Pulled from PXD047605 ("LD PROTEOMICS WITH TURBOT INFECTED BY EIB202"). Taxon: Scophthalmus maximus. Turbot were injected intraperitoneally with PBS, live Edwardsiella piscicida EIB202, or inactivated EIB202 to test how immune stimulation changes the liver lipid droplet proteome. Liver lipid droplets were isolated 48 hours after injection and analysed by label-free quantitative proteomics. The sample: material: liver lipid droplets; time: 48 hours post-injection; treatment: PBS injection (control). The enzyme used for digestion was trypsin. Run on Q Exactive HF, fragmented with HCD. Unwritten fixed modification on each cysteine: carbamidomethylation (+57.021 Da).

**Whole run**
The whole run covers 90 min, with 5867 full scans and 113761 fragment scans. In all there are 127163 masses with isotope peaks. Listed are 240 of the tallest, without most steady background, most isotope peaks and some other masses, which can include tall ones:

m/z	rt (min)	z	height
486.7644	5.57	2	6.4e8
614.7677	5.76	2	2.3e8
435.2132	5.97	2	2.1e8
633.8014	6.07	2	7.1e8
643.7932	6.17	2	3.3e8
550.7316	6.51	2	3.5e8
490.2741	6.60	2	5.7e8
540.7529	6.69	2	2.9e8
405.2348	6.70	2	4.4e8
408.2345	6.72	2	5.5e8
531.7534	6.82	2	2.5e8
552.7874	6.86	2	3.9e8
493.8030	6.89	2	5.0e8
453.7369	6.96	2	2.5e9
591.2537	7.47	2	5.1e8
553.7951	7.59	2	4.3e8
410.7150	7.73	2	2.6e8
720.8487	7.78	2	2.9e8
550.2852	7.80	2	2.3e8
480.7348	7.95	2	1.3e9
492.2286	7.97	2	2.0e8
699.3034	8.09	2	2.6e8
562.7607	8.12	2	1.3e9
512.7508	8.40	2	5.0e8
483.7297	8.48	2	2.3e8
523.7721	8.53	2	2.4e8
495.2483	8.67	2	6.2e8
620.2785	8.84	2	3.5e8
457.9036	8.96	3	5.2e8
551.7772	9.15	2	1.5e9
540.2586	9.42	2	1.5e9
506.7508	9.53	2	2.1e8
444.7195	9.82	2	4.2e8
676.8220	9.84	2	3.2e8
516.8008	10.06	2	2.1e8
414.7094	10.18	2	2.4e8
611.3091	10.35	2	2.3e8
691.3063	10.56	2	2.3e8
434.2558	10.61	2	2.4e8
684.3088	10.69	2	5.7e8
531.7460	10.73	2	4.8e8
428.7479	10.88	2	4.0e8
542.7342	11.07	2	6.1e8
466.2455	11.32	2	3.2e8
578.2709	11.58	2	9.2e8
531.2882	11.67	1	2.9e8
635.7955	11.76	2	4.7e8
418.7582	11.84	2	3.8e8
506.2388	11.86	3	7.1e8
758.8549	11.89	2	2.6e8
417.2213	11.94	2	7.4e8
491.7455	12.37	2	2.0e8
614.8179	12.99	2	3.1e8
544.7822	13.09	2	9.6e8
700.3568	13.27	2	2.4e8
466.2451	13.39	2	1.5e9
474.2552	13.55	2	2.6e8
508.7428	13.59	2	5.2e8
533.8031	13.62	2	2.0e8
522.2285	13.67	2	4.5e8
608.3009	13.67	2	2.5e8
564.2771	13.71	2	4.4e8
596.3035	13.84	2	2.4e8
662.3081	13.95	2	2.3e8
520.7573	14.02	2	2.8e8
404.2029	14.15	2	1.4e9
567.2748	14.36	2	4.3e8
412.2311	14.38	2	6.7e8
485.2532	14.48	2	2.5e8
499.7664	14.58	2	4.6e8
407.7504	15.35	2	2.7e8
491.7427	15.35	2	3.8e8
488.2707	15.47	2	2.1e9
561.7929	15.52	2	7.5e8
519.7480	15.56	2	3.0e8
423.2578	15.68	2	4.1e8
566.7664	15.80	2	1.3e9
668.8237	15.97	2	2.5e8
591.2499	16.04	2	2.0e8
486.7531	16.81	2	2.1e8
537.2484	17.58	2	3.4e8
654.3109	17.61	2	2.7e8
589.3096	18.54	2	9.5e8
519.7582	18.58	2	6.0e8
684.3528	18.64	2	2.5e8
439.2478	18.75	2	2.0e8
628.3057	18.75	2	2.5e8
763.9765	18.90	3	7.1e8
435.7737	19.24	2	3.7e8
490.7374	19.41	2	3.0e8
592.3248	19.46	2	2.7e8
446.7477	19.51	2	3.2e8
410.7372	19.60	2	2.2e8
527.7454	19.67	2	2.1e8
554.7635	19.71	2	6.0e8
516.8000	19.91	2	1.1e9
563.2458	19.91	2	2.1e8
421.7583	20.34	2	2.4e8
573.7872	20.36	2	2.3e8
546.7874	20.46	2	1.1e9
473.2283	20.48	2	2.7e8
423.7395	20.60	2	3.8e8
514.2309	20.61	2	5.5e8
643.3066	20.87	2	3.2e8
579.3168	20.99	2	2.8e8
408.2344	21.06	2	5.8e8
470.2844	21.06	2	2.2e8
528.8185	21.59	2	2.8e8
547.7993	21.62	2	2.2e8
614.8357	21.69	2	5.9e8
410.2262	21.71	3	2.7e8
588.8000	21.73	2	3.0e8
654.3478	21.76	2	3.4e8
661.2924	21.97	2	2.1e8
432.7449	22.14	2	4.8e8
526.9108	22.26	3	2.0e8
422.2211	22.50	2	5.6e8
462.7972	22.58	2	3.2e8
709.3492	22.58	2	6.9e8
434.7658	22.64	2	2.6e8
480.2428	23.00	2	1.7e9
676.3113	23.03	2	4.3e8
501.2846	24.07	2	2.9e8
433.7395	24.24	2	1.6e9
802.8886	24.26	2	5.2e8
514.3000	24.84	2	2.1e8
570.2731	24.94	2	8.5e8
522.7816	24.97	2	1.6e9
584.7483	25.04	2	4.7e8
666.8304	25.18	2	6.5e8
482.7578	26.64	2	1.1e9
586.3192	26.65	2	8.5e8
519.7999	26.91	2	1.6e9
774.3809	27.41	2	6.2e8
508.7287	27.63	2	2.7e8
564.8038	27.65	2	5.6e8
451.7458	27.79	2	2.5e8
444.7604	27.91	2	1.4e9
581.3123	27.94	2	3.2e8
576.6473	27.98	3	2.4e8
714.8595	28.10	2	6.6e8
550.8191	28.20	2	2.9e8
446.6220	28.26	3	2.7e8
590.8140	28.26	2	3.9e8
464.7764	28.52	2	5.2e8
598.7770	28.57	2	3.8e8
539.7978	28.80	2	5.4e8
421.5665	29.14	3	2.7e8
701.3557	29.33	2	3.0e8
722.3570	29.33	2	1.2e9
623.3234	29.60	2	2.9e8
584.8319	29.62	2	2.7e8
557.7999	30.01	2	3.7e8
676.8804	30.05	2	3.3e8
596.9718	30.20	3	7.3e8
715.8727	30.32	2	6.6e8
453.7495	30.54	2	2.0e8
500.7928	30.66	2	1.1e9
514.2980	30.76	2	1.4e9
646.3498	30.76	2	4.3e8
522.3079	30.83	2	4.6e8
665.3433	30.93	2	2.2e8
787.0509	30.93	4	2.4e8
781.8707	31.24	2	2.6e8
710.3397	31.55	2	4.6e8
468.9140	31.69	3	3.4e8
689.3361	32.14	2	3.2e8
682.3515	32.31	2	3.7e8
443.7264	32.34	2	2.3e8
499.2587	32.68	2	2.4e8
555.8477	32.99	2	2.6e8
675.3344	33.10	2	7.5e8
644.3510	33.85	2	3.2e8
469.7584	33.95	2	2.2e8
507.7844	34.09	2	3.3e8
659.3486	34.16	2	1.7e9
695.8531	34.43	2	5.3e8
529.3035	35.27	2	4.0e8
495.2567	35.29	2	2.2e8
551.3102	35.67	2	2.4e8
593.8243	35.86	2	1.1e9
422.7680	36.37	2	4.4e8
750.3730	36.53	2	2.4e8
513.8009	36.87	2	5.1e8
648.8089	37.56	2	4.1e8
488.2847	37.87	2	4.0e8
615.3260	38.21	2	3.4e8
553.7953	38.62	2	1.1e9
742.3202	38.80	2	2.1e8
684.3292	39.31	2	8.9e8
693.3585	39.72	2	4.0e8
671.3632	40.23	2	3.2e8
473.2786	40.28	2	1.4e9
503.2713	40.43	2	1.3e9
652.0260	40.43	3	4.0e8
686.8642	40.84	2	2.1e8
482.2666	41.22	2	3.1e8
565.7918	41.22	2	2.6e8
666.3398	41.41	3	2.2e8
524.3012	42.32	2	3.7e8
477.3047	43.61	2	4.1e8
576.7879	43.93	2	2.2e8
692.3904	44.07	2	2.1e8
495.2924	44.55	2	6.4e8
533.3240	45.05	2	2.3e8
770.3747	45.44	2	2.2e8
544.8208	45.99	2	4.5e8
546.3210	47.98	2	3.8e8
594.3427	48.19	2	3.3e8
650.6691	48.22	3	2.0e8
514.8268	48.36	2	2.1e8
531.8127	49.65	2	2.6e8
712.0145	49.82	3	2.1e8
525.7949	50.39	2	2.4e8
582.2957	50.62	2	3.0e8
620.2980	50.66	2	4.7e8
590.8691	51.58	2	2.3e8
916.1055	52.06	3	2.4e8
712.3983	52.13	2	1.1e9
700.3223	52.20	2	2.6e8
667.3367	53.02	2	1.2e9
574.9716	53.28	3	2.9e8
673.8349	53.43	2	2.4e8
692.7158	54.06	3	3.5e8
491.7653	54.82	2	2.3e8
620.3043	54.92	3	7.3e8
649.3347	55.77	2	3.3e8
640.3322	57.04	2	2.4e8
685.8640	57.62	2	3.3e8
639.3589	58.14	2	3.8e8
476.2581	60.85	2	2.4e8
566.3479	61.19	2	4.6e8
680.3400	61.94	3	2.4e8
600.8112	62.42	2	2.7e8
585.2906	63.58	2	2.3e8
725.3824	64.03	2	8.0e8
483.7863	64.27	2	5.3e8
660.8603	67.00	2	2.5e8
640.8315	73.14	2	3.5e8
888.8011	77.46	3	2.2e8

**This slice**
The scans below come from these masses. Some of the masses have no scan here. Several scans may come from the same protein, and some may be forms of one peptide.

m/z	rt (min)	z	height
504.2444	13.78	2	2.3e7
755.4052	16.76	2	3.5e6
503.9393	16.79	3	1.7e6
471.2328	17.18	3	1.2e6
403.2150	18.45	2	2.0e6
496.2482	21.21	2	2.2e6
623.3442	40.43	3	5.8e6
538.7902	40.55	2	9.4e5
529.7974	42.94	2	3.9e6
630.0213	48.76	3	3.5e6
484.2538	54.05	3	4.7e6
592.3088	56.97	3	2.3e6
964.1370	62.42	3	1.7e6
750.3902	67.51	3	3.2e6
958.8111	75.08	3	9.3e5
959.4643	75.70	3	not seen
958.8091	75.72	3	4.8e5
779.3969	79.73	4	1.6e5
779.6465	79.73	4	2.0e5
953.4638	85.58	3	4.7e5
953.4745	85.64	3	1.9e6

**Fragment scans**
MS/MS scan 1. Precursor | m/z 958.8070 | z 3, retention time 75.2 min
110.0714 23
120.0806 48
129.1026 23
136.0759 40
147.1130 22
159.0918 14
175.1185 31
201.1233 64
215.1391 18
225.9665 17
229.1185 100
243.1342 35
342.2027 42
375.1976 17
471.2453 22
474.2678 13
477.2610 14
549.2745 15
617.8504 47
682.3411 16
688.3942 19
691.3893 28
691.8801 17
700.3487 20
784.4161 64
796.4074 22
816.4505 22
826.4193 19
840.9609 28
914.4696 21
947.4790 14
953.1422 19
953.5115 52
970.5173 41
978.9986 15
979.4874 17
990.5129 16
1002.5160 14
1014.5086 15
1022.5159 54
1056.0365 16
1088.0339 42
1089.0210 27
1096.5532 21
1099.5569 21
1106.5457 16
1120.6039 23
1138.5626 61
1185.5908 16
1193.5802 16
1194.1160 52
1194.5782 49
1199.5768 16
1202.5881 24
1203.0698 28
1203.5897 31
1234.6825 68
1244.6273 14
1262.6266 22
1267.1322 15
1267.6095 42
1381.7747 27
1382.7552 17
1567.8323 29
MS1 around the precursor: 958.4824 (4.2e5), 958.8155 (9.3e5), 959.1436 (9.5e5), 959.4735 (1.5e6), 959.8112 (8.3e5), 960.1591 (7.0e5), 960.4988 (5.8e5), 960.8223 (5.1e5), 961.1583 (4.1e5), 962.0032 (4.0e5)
Likeliest peptide: DLLEQTMSEM[Oxidation]IGEFPALHQTIVAER
ID confidence: 99%
Other candidates: none close
Annotation: 229.1185 b2 | 1234.6825 y11 | 784.4161 y14^2+ | 201.1233 a2 | 1138.5626 y20^2+ | 1022.5159 y18^2+ | 953.5115 y8 | 120.0806 F immonium | 617.8504 y11^2+ | 342.2027 b3 | 1088.0339 y19^2+ | 243.1342 int. LE | 175.1185 y1 | 1567.8323 y14 | 691.3893 y12^2+ | 840.9609 y15^2+ | 1381.7747 y12 | 1202.5881 y21^2+ | 110.0714 H immonium | 1120.6039 y10-NH3 | 816.4505 y7 | 471.2453 b4 | 914.4696 y16^2+ | 700.3487 b6 | 688.3942 y6 | 953.1422 p-NH3^3+ | 215.1391 int. TI | 375.1976 y3 | 990.5129 y18-CH4SO^2+ | 1193.5802 y21-H2O^2+ | 1056.0365 y19-CH4SO^2+ | 682.3411 b6-H2O | 978.9986 y17^2+ | 477.2610 y8^2+ | 474.2678 y4

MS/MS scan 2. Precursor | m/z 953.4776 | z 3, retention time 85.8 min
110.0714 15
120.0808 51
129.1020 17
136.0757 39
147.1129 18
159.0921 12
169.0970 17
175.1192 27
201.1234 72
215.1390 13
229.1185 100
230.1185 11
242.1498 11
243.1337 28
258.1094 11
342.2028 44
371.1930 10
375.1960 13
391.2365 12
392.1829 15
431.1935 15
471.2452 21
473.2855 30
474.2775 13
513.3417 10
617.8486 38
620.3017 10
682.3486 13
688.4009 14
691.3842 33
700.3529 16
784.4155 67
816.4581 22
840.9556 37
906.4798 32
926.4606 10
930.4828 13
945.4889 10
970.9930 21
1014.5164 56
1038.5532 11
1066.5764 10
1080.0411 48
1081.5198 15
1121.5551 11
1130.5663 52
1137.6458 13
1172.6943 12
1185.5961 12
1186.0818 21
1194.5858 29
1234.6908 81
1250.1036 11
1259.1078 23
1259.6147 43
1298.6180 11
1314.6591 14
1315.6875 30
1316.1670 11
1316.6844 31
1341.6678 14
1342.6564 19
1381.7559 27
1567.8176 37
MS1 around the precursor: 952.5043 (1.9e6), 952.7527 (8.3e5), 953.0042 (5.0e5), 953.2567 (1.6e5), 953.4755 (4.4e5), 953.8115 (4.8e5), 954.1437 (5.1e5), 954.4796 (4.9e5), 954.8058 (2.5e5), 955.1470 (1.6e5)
Relative to scan 1, the neutral mass is about 15.99 Da lighter. Recurring here: scan 1's y7, y11, y11^2+, y12, y12^2+, y14, y14^2+ and y15^2+. Shifted by that mass, divided by the ion's charge: scan 1's y16^2+ to 906.4798, y17^2+ to 970.9930, y18^2+ to 1014.5164, y19^2+ to 1080.0411, y20^2+ to 1130.5663.
Likeliest peptide: DLLEQTMSEMIGEFPALHQTIVAER
ID confidence: 99%
Other candidates: none close
Annotation: 229.1185 b2 | 1234.6908 y11 | 201.1234 a2 | 784.4155 y14^2+ | 1014.5164 y18^2+ | 1130.5663 y20^2+ | 120.0808 F immonium | 1080.0411 y19^2+ | 342.2028 b3 | 1259.6147 y22^2+ isotope | 617.8486 y11^2+ | 1567.8176 y14 | 840.9556 y15^2+ | 691.3842 y12^2+ | 906.4798 y16^2+ | 1194.5858 y21^2+ | 243.1337 int. LE | 1381.7559 y12 | 175.1192 y1 | 1259.1078 y22^2+ | 816.4581 y7 | 471.2452 b4 | 1186.0818 y21-NH3^2+ | 970.9930 y17^2+ | 1342.6564 b24^2+ | 169.0970 int. PA | 700.3529 b6 | 110.0714 H immonium | 431.1935 int. EMIG | 688.4009 y6 | 215.1390 int. TI | 375.1960 y3 | 1137.6458 y10 | 682.3486 b6-H2O | 1185.5961 y21-H2O^2+ | 1250.1036 y22-H2O^2+ | 258.1094 int. EQ | 1121.5551 y20-H2O^2+ | 371.1930 int. LEQ

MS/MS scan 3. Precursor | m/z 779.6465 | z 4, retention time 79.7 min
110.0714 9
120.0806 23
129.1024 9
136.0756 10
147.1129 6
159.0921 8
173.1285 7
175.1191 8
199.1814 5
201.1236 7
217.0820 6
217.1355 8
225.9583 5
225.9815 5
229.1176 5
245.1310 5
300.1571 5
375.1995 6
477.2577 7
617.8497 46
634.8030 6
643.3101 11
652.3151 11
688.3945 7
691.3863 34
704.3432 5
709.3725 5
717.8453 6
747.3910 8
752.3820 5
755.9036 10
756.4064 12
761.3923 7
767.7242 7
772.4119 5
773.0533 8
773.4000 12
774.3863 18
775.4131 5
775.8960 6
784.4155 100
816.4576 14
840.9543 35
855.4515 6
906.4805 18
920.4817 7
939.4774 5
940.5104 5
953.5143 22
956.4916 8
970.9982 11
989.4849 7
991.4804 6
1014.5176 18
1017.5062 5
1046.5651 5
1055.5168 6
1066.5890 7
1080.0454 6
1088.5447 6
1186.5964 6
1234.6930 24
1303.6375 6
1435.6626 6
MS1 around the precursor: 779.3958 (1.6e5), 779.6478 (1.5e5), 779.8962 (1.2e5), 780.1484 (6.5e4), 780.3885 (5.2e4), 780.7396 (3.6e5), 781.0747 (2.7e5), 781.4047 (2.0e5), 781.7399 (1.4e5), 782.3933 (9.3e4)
Likeliest peptide: QKDLLEQTMSEMIGEFPALHQTIVAER selected as M+1
ID confidence: 99%
Other candidates: none close
Annotation: 784.4155 y14^2+ | 617.8497 y11^2+ | 840.9543 y15^2+ | 691.3863 y12^2+ | 1234.6930 y11 | 120.0806 b2-H2O^2+ | 953.5143 y8 | 1014.5176 y18^2+ | 774.3863 b13^2+ | 906.4805 y16^2+ | 816.4576 y7 | 756.4064 y13^2+ isotope | 970.9982 y17^2+ | 643.3101 b11-H2O^2+ | 652.3151 b11^2+ | 755.9036 y13^2+ | 110.0714 H immonium | 956.4916 b8 | 175.1191 y1 | 747.3910 y13-NH3^2+ | 217.1355 int. MI-CO | 201.1236 int. DL-CO | 477.2577 y8^2+ | 1066.5890 y9 | 989.4849 b17^2+ | 688.3945 y6 | 717.8453 b12^2+ | 1080.0454 y19^2+ | 375.1995 y3 | 217.0820 int. SE | 855.4515 b7 | 775.8960 y14-NH3^2+ | 1303.6375 b11 | 245.1310 int. MI | 229.1176 int. DL | 300.1571 int. IGE | 939.4774 b8-NH3 | 775.4131 y14-H2O^2+

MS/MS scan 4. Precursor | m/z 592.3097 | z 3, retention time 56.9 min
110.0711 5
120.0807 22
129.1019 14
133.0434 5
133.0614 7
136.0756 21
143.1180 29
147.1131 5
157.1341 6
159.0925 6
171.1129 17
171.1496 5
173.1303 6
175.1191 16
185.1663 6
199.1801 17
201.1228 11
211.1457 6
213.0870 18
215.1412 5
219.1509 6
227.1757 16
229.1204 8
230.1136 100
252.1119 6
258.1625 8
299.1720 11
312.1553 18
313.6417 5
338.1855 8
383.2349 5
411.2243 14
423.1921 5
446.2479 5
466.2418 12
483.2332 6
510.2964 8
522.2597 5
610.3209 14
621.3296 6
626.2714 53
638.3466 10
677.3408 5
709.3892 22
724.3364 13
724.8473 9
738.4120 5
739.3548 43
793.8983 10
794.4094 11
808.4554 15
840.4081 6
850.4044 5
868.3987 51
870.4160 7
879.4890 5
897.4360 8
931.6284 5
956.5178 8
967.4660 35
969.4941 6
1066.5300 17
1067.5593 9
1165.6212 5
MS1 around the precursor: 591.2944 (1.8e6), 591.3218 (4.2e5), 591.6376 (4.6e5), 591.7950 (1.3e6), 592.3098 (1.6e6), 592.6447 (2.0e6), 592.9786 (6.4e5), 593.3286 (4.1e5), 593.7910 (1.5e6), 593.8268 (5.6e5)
Likeliest peptide: AVQPDVVVVELCQYR
ID confidence: 99%
Other candidates: none close
Annotation: 626.2714 y4 | 868.3987 y6 | 739.3548 y5 | 967.4660 y7 | 143.1180 a2 | 709.3892 b7 | 136.0756 Y immonium | 312.1553 int. PDV | 213.0870 int. PD | 1066.5300 y8 | 171.1129 b2 | 175.1191 y1 | 808.4554 b8 | 610.3209 b6 | 411.2243 int. PDVV | 466.2418 y3 | 299.1720 b3 | 201.1228 int. VE-CO | 793.8983 y13-H2O^2+ | 229.1204 int. VE | 510.2964 int. PDVVV | 338.1855 y2 | 133.0434 C(cam) immonium | 313.6417 y4^2+

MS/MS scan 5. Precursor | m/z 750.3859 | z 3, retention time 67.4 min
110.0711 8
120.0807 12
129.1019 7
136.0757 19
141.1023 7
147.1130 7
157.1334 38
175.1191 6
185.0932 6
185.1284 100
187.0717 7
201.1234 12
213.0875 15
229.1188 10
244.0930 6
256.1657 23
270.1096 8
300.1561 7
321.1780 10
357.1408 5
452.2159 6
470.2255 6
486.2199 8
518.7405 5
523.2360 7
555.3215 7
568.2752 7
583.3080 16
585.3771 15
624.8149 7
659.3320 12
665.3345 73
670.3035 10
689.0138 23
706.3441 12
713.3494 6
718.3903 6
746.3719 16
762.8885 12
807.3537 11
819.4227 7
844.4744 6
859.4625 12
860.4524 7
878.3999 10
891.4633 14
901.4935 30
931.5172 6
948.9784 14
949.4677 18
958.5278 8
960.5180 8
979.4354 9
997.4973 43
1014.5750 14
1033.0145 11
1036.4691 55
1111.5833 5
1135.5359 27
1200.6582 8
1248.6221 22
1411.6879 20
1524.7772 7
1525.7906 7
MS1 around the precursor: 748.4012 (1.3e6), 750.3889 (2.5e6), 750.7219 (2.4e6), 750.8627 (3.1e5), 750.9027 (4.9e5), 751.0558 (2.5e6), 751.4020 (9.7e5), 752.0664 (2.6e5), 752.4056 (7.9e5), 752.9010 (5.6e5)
Likeliest peptide: LAAPDGSLLYLVGTAHFSDSSK
ID confidence: 99%
Other candidates: none close
Annotation: 185.1284 b2 | 665.3345 y19^3+ | 1036.4691 y10 | 997.4973 y19^2+ | 157.1334 a2 | 1135.5359 y11 | 256.1657 b3 | 689.0138 y20^3+ | 1248.6221 y12 | 1411.6879 y13 | 136.0757 Y immonium | 583.3080 int. PDGSLL | 213.0875 int. PD | 948.9784 y18^2+ | 891.4633 y17^2+ | 120.0807 F immonium | 706.3441 y13^2+ | 762.8885 y14^2+ | 201.1234 int. SL | 1033.0145 y20^2+ | 321.1780 y3 | 670.3035 y6 | 878.3999 y8 | 110.0711 H immonium | 270.1096 int. PDG | 624.8149 y12^2+ | 819.4227 y15^2+ | 129.1019 y1-H2O | 523.2360 y5 | 147.1130 y1 | 568.2752 y11^2+ | 1525.7906 y14 isotope | 1524.7772 y14 | 470.2255 int. PDGSL | 185.0932 int. PD-CO | 518.7405 y10^2+ | 357.1408 int. PDGS

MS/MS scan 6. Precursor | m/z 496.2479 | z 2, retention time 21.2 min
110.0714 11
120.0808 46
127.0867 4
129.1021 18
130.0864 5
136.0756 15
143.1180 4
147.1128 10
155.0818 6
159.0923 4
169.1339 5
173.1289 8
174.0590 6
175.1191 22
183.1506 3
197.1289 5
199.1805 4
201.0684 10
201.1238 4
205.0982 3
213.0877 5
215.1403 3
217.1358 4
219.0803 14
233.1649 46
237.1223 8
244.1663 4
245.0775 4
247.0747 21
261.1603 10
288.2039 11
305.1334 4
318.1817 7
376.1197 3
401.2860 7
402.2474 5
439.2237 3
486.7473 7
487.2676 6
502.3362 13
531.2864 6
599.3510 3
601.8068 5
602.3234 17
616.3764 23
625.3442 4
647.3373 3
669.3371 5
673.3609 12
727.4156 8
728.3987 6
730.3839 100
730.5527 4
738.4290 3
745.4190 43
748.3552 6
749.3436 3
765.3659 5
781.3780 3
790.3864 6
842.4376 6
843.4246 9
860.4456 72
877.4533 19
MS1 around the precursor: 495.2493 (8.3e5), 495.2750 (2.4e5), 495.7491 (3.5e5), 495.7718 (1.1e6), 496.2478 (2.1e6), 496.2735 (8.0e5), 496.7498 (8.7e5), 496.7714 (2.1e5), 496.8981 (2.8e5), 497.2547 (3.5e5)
Likeliest peptide: MDENTLLR
ID confidence: 99%
Other candidates: none close
Annotation: 860.4456 y7 | 745.4190 y6 | 616.3764 y5 | 175.1191 y1 | 247.0747 b2 | 219.0803 a2 | 502.3362 y4 | 288.2039 y2 | 843.4246 y7-NH3 | 727.4156 y6-H2O | 401.2860 y3 | 728.3987 y6-NH3 | 842.4376 y7-H2O | 376.1197 b3 | 599.3510 y5-NH3
Further peaks fit a co-eluting peptide: LFGAAEVQR (2+), giving 261.1603 b2 | 318.1817 b3 | 402.2474 y3 | 531.2864 y4 | 602.3234 y5 | 673.3609 y6 | 730.3839 y7 | 877.4533 y8

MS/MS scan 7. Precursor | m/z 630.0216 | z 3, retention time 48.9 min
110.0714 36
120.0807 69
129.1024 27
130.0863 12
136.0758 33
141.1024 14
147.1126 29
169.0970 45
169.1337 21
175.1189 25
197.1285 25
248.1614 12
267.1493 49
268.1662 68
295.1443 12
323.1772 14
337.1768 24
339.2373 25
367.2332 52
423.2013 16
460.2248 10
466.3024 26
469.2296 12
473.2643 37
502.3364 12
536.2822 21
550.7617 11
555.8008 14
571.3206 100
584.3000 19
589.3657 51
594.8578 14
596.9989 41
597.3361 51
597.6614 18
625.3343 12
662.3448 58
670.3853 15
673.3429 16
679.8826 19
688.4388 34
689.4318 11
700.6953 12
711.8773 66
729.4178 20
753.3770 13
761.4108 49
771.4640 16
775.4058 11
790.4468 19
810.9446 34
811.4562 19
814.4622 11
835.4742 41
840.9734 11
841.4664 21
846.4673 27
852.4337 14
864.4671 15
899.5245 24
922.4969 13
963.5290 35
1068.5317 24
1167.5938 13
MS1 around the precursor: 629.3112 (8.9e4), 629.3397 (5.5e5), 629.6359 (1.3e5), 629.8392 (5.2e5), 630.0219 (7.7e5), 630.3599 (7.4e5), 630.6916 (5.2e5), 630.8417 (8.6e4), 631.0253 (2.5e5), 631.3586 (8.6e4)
Likeliest peptide: VPAVVVGVVGM[Oxidation]GHVPGIER
ID confidence: 99%
Other candidates: none close
Annotation: 571.3206 y5 | 268.1662 b3 | 711.8773 y14^2+ | 662.3448 y13^2+ | 367.2332 b4 | 597.3361 y18^3+ isotope | 761.4108 y15^2+ | 596.9989 y18^3+ | 110.0714 H immonium | 810.9446 y16^2+ | 846.4673 y17^2+ | 466.3024 b5 | 339.2373 a4 | 197.1285 b2 | 175.1189 y1 | 1068.5317 y10 | 169.1337 a2 | 729.4178 y15-CH4SO^2+ | 584.3000 y11^2+ | 679.8826 y14-CH4SO^2+ | 670.3853 y6 | 864.4671 y8 | 1167.5938 y11 | 814.4622 y17-CH4SO^2+
Further peaks fit a co-eluting peptide: FFQM[Oxidation]VSTIIR (2+), giving 295.1443 b2 | 423.2013 b3 | 502.3364 y4 | 589.3657 y5 | 688.4388 y6 | 835.4742 y7 | 963.5290 y8

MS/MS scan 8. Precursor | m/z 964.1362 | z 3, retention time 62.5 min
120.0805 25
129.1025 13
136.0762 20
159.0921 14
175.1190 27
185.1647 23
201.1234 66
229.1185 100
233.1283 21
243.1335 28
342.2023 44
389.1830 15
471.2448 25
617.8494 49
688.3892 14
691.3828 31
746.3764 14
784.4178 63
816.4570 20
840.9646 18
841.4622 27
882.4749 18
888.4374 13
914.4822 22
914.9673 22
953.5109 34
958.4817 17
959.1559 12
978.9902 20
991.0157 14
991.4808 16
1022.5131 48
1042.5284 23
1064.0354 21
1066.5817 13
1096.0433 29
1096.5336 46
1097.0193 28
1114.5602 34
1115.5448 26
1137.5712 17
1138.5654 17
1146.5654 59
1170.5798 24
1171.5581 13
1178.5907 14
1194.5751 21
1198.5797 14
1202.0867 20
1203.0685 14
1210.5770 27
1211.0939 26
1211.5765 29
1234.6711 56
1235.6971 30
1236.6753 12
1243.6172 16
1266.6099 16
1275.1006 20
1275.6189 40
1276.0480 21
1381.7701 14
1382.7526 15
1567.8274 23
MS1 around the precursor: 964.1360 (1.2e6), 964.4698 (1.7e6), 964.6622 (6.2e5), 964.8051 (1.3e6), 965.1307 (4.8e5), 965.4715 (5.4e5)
Compared with scan 1, the neutral mass is about 15.99 Da heavier. Shared peaks include scan 1's y12, y12^2+, y14, y14^2+, y15^2+, y16^2+, y17^2+ and y18^2+. Shifted by that mass, divided by the ion's charge: scan 1's y19^2+ to 1096.0433, y20^2+ to 1146.5654, y21^2+ to 1210.5770.
Likeliest peptide: DLLEQTM[Oxidation]SEM[Oxidation]IGEFPALHQTIVAER
ID confidence: 99%
Other candidates: none close
Annotation: 229.1185 b2 | 201.1234 a2 | 784.4178 y14^2+ | 1146.5654 y20^2+ | 1234.6711 y11 | 617.8494 y11^2+ | 1022.5131 y18^2+ | 342.2023 b3 | 953.5109 y8 | 1114.5602 y20-CH4SO^2+ | 691.3828 y12^2+ | 1096.0433 y19^2+ | 243.1335 int. LE | 841.4622 y15^2+ isotope | 1210.5770 y21^2+ | 175.1190 y1 | 471.2448 b4 | 120.0805 F immonium | 1567.8274 y14 | 914.4822 y16^2+ | 1064.0354 y19-CH4SO^2+ | 1275.1006 y22^2+ | 1202.0867 y21-NH3^2+ | 816.4570 y7 | 978.9902 y17^2+ | 840.9646 y15^2+ | 882.4749 y16-CH4SO^2+ | 1266.6099 y22-NH3^2+ | 688.3892 y6 | 1381.7701 y12 | 1178.5907 y21-CH4SO^2+ | 1066.5817 y9

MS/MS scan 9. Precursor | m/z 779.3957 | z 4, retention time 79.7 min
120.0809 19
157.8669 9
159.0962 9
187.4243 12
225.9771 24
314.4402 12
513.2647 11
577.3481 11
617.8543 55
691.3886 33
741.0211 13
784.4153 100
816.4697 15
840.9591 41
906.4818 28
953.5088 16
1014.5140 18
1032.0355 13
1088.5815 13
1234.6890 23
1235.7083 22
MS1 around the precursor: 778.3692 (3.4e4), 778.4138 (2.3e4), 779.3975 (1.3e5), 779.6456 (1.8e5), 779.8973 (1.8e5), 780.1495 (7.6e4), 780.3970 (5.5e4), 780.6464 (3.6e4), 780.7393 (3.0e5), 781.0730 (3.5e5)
Compared with scan 2, the neutral mass is about 256.14 Da heavier. The peaks in common include scan 2's y7, y11, y11^2+, y12^2+, y14^2+, y15^2+, y16^2+ and y18^2+.
Likeliest peptide: QKDLLEQTMSEMIGEFPALHQTIVAER
ID confidence: 90%
Other candidates: none close
Annotation: 784.4153 y14^2+ | 617.8543 y11^2+ | 840.9591 y15^2+ | 691.3886 y12^2+ | 906.4818 y16^2+ | 1234.6890 y11 | 120.0809 b2-H2O^2+ | 1014.5140 y18^2+ | 953.5088 y8 | 816.4697 y7

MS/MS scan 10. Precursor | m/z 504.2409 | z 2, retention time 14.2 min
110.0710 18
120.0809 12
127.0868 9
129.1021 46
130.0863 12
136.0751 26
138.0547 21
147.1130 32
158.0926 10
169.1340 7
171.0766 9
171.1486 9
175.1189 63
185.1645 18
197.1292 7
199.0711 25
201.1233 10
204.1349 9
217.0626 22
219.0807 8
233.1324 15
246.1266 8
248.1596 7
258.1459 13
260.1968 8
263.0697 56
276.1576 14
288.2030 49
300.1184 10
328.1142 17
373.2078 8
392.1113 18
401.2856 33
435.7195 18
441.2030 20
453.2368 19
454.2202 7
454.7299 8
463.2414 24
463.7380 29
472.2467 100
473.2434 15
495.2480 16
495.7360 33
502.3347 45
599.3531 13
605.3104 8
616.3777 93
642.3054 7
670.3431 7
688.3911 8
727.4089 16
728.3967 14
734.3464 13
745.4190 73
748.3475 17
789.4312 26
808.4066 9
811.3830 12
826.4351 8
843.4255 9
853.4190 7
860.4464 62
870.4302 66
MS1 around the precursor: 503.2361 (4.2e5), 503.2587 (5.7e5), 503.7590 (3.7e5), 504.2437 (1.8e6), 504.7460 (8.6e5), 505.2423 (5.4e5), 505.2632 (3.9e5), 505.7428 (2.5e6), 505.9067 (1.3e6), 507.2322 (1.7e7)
Relative to scan 6, the neutral mass is about 15.99 Da heavier. Shared peaks include that scan's y1, y2, y3, y4, y5, y6 and y7. Shifted by that mass: that scan's b3 to 392.1113.
Likeliest peptide: M[Oxidation]DENTLLR
ID confidence: 90%
Other candidates: none close
Annotation: 472.2467 p-CH4SO^2+ | 616.3777 y5 | 745.4190 y6 | 175.1189 y1 | 860.4464 y7 | 263.0697 b2 | 288.2030 y2 | 502.3347 y4 | 495.7360 p-NH3^2+ | 401.2856 y3 | 199.0711 b2-CH4SO | 392.1113 b3 | 328.1142 b3-CH4SO | 727.4089 y6-H2O | 728.3967 y6-NH3 | 599.3531 y5-NH3 | 158.0926 y1-NH3 | 843.4255 y7-NH3

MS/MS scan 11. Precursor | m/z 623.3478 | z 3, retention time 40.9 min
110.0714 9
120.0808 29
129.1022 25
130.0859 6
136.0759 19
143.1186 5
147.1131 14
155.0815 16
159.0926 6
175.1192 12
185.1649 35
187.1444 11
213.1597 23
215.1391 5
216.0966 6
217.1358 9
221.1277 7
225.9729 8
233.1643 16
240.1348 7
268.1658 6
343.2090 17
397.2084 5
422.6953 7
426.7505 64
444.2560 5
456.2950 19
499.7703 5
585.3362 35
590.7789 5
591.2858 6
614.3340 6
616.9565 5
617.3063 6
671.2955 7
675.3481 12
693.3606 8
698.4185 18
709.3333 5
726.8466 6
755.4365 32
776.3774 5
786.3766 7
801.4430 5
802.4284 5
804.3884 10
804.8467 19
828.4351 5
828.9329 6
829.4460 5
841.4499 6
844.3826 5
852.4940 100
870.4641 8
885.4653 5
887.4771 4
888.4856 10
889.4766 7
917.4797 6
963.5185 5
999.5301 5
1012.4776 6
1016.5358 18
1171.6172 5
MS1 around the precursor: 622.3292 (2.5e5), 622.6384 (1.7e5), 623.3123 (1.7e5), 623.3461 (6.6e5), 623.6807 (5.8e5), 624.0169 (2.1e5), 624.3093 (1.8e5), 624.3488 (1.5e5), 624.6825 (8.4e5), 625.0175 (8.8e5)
Likeliest peptide: VLEKPFSSQPGLELPAR
ID confidence: 99%
Other candidates: none close
Annotation: 852.4940 y8 | 426.7505 y8^2+ | 185.1649 a2 | 585.3362 y5 | 755.4365 y7 | 120.0808 F immonium | 213.1597 b2 | 456.2950 y4 | 698.4185 y6 | 1016.5358 b9 | 343.2090 y3 | 155.0815 int. PG | 175.1192 y1 | 888.4856 b8 | 870.4641 b8-H2O | 268.1658 int. PGL | 216.0966 int. SQ | 828.9329 y15^2+ isotope | 963.5185 y9-NH3 | 801.4430 b7 | 499.7703 b9-H2O^2+ | 828.4351 y15^2+ | 397.2084 int. PGLE

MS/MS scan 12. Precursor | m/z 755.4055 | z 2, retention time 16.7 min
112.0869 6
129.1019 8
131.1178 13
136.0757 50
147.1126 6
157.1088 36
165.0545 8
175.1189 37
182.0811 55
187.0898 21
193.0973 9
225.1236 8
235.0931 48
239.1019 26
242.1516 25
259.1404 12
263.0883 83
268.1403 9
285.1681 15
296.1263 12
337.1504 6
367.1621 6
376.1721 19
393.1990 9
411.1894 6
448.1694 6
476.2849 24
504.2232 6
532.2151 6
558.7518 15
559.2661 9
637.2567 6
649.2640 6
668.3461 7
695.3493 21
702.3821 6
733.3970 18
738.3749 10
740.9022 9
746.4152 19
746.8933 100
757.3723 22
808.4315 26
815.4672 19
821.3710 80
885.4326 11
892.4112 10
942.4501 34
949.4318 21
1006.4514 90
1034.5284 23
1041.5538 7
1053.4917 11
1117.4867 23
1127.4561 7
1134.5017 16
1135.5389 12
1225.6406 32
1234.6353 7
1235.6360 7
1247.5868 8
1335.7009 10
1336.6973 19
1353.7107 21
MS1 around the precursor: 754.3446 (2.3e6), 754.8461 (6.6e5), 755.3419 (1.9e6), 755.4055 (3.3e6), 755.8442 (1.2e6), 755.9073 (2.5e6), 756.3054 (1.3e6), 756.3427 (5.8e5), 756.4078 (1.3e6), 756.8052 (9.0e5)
Likeliest peptide: RQPSPELPETVTR
ID confidence: 99%
Other candidates: none close
Annotation: 746.8933 p-NH3^2+ | 175.1189 y1 | 157.1088 y1-H2O | 1225.6406 y11 | 808.4315 b7 | 476.2849 y4 | 1034.5284 b9 | 1353.7107 y12 | 695.3493 b6 | 815.4672 y7 | 1336.6973 y12-NH3 | 285.1681 b2 | 259.1404 y2-NH3 | 1335.7009 b12 | 268.1403 b2-NH3 | 668.3461 b12^2+ | 1235.6360 b11 isotope | 1041.5538 y9 | 1234.6353 b11 | 702.3821 y6 | 411.1894 int. PSPE | 112.0869 R-NH3 immonium

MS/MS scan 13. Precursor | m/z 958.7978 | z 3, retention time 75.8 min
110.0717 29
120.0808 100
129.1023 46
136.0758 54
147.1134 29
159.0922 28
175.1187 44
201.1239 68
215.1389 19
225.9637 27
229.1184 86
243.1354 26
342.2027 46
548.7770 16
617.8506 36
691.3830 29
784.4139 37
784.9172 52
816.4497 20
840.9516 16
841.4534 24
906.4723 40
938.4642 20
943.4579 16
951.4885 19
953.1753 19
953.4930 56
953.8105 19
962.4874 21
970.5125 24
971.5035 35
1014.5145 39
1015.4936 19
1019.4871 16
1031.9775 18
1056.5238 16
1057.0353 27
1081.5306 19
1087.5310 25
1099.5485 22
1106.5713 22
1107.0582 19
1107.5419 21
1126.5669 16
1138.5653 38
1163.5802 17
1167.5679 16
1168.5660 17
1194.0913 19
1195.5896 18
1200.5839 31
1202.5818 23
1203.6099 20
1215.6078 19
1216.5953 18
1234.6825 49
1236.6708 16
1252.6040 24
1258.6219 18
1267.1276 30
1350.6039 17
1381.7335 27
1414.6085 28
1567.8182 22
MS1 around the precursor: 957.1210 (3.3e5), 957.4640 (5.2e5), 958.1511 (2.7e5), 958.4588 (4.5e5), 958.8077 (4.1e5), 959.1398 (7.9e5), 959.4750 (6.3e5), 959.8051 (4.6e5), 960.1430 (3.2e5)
Same precursor as scan 1. A modification may sit on another residue here, which would move the fragments between the two sites. Recurring here: that scan's y11, y11^2+, y12^2+, y14, y14^2+, y15^2+, y20^2+ and y21^2+.
Likeliest peptide: DLLEQTM[Oxidation]SEMIGEFPALHQTIVAER
ID confidence: 90%
Other candidates: none close
Annotation: 120.0808 F immonium | 229.1184 b2 | 201.1239 a2 | 784.9172 y14^2+ isotope | 1234.6825 y11 | 342.2027 b3 | 175.1187 y1 | 906.4723 y16^2+ | 1014.5145 y18^2+ | 1138.5653 y20^2+ | 784.4139 y14^2+ | 617.8506 y11^2+ | 1267.1276 y22^2+ | 691.3830 y12^2+ | 110.0717 H immonium | 1381.7335 y12 | 243.1354 int. LE | 841.4534 y15^2+ isotope | 1202.5818 y21^2+ | 1567.8182 y14 | 962.4874 y17-NH3^2+ | 816.4497 y7 | 215.1389 int. TI | 1194.0913 y21-NH3^2+ | 840.9516 y15^2+

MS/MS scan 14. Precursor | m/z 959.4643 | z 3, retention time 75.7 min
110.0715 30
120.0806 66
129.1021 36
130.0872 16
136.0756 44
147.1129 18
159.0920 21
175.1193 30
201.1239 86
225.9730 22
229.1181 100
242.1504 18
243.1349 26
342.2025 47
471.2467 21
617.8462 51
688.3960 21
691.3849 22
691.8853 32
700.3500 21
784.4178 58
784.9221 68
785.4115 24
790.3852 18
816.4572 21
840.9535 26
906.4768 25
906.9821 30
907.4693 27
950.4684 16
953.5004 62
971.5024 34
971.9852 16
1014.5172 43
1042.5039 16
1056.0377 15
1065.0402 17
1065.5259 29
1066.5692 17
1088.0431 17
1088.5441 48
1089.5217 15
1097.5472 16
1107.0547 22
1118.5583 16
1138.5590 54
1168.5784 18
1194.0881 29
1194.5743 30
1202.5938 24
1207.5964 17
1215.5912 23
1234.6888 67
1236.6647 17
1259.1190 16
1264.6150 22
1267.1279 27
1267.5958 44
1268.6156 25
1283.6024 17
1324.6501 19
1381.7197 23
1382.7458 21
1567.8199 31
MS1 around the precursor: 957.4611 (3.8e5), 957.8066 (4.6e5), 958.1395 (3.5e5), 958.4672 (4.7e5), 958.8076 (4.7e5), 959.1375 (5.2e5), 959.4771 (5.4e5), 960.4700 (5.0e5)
Likeliest peptide: DLLEQTM[Oxidation]SEMIGEFPALHQTIVAER selected as M+2
ID confidence: 60%
Other candidates: DLLEQ[Deamidated]TM[Oxidation]SEMIGEFPALHQTIVAER selected as M+1 (30%)
Either deamidation, or the instrument picked a heavier isotope.
Annotation for the first candidate: 229.1181 b2 | 201.1239 a2 | 784.9221 y14^2+ isotope | 1234.6888 y11 | 120.0806 F immonium | 953.5004 y8 | 784.4178 y14^2+ | 1138.5590 y20^2+ | 617.8462 y11^2+ | 1088.5441 y19^2+ isotope | 342.2025 b3 | 1014.5172 y18^2+ | 691.8853 y12^2+ isotope | 1567.8199 y14 | 110.0715 H immonium | 906.9821 y16^2+ isotope | 175.1193 y1 | 1194.0881 y21-NH3^2+ | 1267.1279 y22^2+ | 243.1349 int. LE | 840.9535 y15^2+ | 906.4768 y16^2+ | 1202.5938 y21^2+ | 691.3849 y12^2+ | 816.4572 y7 | 700.3500 b6 | 688.3960 y6 | 471.2467 b4 | 1088.0431 y19^2+ | 1056.0377 y19-CH4SO^2+

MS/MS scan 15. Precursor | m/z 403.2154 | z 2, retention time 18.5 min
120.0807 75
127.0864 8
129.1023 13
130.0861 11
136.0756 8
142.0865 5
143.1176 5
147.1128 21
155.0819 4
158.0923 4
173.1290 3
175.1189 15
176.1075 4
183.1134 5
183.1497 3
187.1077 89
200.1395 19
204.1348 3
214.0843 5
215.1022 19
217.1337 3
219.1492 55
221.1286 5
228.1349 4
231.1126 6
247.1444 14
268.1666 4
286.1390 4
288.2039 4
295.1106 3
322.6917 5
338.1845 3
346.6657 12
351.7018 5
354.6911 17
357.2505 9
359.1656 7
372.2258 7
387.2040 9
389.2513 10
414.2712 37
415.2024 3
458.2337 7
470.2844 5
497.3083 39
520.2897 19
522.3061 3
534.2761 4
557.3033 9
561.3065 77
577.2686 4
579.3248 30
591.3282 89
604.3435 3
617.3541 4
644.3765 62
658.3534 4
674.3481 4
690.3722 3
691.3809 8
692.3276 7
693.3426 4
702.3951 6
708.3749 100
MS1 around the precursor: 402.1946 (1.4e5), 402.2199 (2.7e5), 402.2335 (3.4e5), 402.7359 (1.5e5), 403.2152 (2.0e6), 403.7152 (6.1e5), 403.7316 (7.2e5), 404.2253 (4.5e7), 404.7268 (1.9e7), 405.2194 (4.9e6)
Likeliest peptide: DVAMTIR
ID confidence: 98%
Other candidates: none close
Annotation: 187.1077 a2 | 591.3282 y5 | 520.2897 y4 | 215.1022 b2 | 175.1189 y1 | 389.2513 y3 | 372.2258 y3-NH3 | 286.1390 b3 | 288.2039 y2 | 158.0923 y1-NH3

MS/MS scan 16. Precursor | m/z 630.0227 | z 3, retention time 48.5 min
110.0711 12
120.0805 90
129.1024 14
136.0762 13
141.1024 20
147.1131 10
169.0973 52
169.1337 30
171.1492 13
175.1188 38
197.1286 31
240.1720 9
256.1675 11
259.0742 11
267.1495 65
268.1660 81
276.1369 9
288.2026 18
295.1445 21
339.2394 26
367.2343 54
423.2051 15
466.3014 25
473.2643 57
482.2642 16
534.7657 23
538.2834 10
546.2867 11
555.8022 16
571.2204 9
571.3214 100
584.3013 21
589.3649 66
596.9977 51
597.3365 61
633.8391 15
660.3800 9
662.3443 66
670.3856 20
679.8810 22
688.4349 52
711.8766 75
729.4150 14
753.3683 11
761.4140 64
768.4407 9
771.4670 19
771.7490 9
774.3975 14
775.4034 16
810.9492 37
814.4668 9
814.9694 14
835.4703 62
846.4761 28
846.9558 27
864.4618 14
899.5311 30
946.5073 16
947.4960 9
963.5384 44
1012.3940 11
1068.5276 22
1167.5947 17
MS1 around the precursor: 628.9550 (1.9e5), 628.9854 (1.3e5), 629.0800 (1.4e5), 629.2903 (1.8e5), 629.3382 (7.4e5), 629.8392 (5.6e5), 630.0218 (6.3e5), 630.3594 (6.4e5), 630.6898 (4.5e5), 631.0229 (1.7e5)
The same precursor as scan 7 and at about the same time. Recurring here: scan 7's y11, y11^2+, y13^2+, y14^2+, y15^2+, y16^2+, y17^2+ and y18^3+.
Likeliest peptide: VPAVVVGVVGM[Oxidation]GHVPGIER
ID confidence: 99%
Other candidates: none close
Annotation: 571.3214 y5 | 268.1660 b3 | 711.8766 y14^2+ | 662.3443 y13^2+ | 761.4140 y15^2+ | 597.3365 y18^3+ isotope | 367.2343 b4 | 169.0973 int. PA | 596.9977 y18^3+ | 175.1188 y1 | 810.9492 y16^2+ | 197.1286 b2 | 169.1337 a2 | 846.4761 y17^2+ | 339.2394 a4 | 466.3014 b5 | 534.7657 y10^2+ | 1068.5276 y10 | 679.8810 y14-CH4SO^2+ | 584.3013 y11^2+ | 670.3856 y6 | 141.1024 int. PA-CO | 1167.5947 y11 | 633.8391 y12^2+ | 814.9694 y17-CH4SO^2+ isotope | 864.4618 y8 | 729.4150 y15-CH4SO^2+ | 110.0711 H immonium | 256.1675 int. VVG | 814.4668 y17-CH4SO^2+ | 240.1720 a3
Further peaks fit a co-eluting peptide: FFQM[Oxidation]VSTIIR (2+), giving 288.2026 y2 | 295.1445 b2 | 423.2051 b3 | 589.3649 y5 | 688.4349 y6 | 835.4703 y7

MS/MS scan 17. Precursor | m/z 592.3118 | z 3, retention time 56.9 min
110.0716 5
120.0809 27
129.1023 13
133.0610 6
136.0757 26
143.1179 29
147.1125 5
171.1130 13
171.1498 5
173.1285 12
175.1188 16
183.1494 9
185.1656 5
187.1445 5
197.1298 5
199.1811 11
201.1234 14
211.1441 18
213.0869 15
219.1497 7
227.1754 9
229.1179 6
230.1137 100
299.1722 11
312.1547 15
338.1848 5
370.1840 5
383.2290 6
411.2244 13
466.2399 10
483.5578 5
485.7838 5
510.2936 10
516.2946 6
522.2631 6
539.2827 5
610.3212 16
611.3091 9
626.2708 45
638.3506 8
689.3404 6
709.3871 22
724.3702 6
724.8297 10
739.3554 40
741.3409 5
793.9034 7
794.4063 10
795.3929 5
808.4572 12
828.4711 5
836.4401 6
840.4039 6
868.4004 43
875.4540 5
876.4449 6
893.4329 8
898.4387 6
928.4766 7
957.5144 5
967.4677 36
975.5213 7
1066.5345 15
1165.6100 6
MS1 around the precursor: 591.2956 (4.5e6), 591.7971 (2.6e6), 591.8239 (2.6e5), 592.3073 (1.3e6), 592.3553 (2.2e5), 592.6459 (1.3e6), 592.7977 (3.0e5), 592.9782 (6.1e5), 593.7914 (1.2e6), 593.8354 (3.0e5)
Same precursor as scan 4 and at about the same time. The peaks in common include scan 4's y1, y2, y3, y4, y5, y6, y7 and y8.
Likeliest peptide: AVQPDVVVVELCQYR
ID confidence: 99%
Other candidates: none close
Annotation: 626.2708 y4 | 868.4004 y6 | 739.3554 y5 | 967.4677 y7 | 143.1179 a2 | 136.0757 Y immonium | 709.3871 b7 | 175.1188 y1 | 610.3212 b6 | 312.1547 int. PDV | 1066.5345 y8 | 213.0869 int. PD | 201.1234 int. VE-CO | 171.1130 b2 | 411.2244 int. PDVV | 808.4572 b8 | 299.1722 b3 | 794.4063 y13-NH3^2+ | 466.2399 y3 | 510.2936 int. PDVVV | 793.9034 y13-H2O^2+ | 229.1179 int. VE | 1165.6100 y9 | 370.1840 y5^2+ | 338.1848 y2

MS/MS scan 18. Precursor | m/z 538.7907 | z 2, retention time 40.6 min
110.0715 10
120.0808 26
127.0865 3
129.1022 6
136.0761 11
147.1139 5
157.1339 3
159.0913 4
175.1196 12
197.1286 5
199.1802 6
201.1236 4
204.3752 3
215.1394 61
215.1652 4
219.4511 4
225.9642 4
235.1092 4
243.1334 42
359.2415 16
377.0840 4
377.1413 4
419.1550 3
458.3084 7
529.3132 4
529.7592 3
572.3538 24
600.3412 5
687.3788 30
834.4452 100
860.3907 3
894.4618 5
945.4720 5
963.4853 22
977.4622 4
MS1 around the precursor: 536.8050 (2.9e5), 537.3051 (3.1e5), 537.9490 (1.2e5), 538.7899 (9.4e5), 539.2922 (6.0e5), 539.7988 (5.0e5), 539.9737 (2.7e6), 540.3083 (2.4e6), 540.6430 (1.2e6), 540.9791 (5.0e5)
Likeliest peptide: LEFDNVALR
ID confidence: 99%
Other candidates: none close
Annotation: 834.4452 y7 | 215.1394 a2 | 243.1334 b2 | 687.3788 y6 | 120.0808 F immonium | 572.3538 y5 | 963.4853 y8 | 359.2415 y3 | 175.1196 y1 | 458.3084 y4 | 945.4720 y8-H2O

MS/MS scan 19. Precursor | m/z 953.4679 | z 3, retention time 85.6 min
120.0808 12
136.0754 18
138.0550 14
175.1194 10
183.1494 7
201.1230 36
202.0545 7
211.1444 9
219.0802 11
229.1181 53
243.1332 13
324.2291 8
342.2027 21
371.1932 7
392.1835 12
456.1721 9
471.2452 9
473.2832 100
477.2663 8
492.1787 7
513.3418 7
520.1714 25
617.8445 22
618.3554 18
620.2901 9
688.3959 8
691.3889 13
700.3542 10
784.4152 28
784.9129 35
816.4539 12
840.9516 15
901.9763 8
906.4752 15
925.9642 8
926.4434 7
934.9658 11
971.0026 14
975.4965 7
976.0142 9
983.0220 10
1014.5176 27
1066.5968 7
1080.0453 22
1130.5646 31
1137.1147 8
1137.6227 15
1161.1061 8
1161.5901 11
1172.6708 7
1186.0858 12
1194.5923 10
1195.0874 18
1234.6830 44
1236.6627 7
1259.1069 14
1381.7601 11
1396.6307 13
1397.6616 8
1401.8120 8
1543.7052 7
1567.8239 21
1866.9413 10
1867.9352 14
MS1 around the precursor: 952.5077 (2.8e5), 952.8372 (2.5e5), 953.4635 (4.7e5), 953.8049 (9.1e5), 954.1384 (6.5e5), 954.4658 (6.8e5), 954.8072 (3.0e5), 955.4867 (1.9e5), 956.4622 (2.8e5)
The same precursor as scan 2 and at about the same time. The peaks in common include that scan's y15^2+, y16^2+, y17^2+, y18^2+, y19^2+, y20^2+, y21^2+ and y22^2+.
Likeliest peptide: DLLEQTMSEMIGEFPALHQTIVAER
ID confidence: 90%
Other candidates: none close
Annotation: 229.1181 b2 | 1234.6830 y11 | 201.1230 a2 | 784.9129 y14^2+ isotope | 1130.5646 y20^2+ | 784.4152 y14^2+ | 1014.5176 y18^2+ | 1080.0453 y19^2+ | 617.8445 y11^2+ | 1567.8239 y14 | 342.2027 b3 | 1195.0874 y21^2+ isotope | 906.4752 y16^2+ | 1137.6227 y10 | 840.9516 y15^2+ | 1259.1069 y22^2+ | 971.0026 y17^2+ | 691.3889 y12^2+ | 243.1332 int. LE | 120.0808 F immonium | 816.4539 y7 | 1186.0858 y21-NH3^2+ | 1381.7601 y12 | 219.0802 int. MS | 175.1194 y1 | 700.3542 b6 | 1194.5923 y21^2+ | 471.2452 b4 | 688.3959 y6 | 477.2663 y8^2+ | 371.1932 int. LEQ | 1066.5968 y9

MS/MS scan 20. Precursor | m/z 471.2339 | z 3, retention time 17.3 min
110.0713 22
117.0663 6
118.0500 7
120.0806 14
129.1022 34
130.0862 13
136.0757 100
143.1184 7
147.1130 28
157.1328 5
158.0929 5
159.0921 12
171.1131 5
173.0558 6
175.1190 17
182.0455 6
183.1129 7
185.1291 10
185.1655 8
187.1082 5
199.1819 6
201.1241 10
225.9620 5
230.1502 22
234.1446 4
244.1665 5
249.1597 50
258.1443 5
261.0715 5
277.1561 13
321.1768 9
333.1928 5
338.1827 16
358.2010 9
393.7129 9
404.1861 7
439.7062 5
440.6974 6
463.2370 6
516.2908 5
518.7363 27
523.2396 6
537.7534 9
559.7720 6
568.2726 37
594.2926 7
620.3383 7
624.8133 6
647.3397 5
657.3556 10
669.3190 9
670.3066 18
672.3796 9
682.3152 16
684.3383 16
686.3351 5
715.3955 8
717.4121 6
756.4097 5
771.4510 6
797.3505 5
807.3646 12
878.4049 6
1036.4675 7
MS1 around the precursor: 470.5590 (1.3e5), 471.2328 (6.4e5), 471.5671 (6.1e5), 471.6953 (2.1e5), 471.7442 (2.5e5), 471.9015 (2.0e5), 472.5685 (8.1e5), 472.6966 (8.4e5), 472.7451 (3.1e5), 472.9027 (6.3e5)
Against scan 5, this peptide measures about 837.46 Da lighter. The peaks in common include scan 5's y3, y5, y6, y8, y10, y10^2+, y11^2+ and y12^2+.
Likeliest peptide: YLVGTAHFSDSSK
ID confidence: 99%
Other candidates: none close
Annotation: 136.0757 Y immonium | 249.1597 a2 | 568.2726 y11^2+ | 129.1022 y1-H2O | 147.1130 y1 | 518.7363 y10^2+ | 110.0713 H immonium | 670.3066 y6 | 120.0806 F immonium | 130.0862 y1-NH3 | 277.1561 b2 | 807.3646 y7 | 321.1768 y3 | 1036.4675 y10 | 404.1861 y7^2+ | 624.8133 y12^2+ | 523.2396 y5 | 878.4049 y8 | 258.1443 int. VGT | 516.2908 b5-H2O | 439.7062 y8^2+ | 234.1446 y2

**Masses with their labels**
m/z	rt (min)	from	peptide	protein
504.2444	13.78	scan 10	M[Oxidation]DENTLLR	Selenoprotein O (A0A6A4T882)
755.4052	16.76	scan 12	RQPSPELPETVTR	Selenoprotein O (A0A6A4T882)
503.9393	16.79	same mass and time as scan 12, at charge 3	RQPSPELPETVTR	Selenoprotein O (A0A6A4T882)
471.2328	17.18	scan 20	YLVGTAHFSDSSK	Selenoprotein O (A0A6A4T882)
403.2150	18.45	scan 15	DVAMTIR	Selenoprotein O (A0A6A4T882)
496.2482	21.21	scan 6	MDENTLLR	Selenoprotein O (A0A6A4T882)
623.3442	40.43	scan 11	VLEKPFSSQPGLELPAR	Selenoprotein O (A0A6A4T882)
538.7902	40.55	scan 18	LEFDNVALR	Selenoprotein O (A0A6A4T882)
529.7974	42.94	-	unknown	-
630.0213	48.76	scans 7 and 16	VPAVVVGVVGM[Oxidation]GHVPGIER	Selenoprotein O (A0A6A4T882)
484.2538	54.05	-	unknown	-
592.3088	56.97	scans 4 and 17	AVQPDVVVVELCQYR	Selenoprotein O (A0A6A4T882)
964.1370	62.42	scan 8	DLLEQTM[Oxidation]SEM[Oxidation]IGEFPALHQTIVAER	Selenoprotein O (A0A6A4T882)
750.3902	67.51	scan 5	LAAPDGSLLYLVGTAHFSDSSK	Selenoprotein O (A0A6A4T882)
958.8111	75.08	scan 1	DLLEQTMSEM[Oxidation]IGEFPALHQTIVAER	Selenoprotein O (A0A6A4T882)
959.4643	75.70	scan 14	DLLEQTM[Oxidation]SEMIGEFPALHQTIVAER selected as M+2 (uncertain)	Selenoprotein O (A0A6A4T882)
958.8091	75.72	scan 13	DLLEQTM[Oxidation]SEMIGEFPALHQTIVAER	Selenoprotein O (A0A6A4T882)
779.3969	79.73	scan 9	QKDLLEQTMSEMIGEFPALHQTIVAER	Selenoprotein O (A0A6A4T882)
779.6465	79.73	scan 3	QKDLLEQTMSEMIGEFPALHQTIVAER selected as M+1	Selenoprotein O (A0A6A4T882)
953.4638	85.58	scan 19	DLLEQTMSEMIGEFPALHQTIVAER	Selenoprotein O (A0A6A4T882)
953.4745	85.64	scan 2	DLLEQTMSEMIGEFPALHQTIVAER	Selenoprotein O (A0A6A4T882)

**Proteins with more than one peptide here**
- Scans 1, 2, 3, 4, 5, 6, 7, 8, 9, 10, 11, 12, 13, 14, 15, 16, 17, 18, 19 and 20: 11 peptides of Selenoprotein O (F2P81_007283, A0A6A4T882). These scans cover residues 105-139, 141-162, 168-175, 284-310, 334-352, 387-395 and 968-984 of its 1034 residues.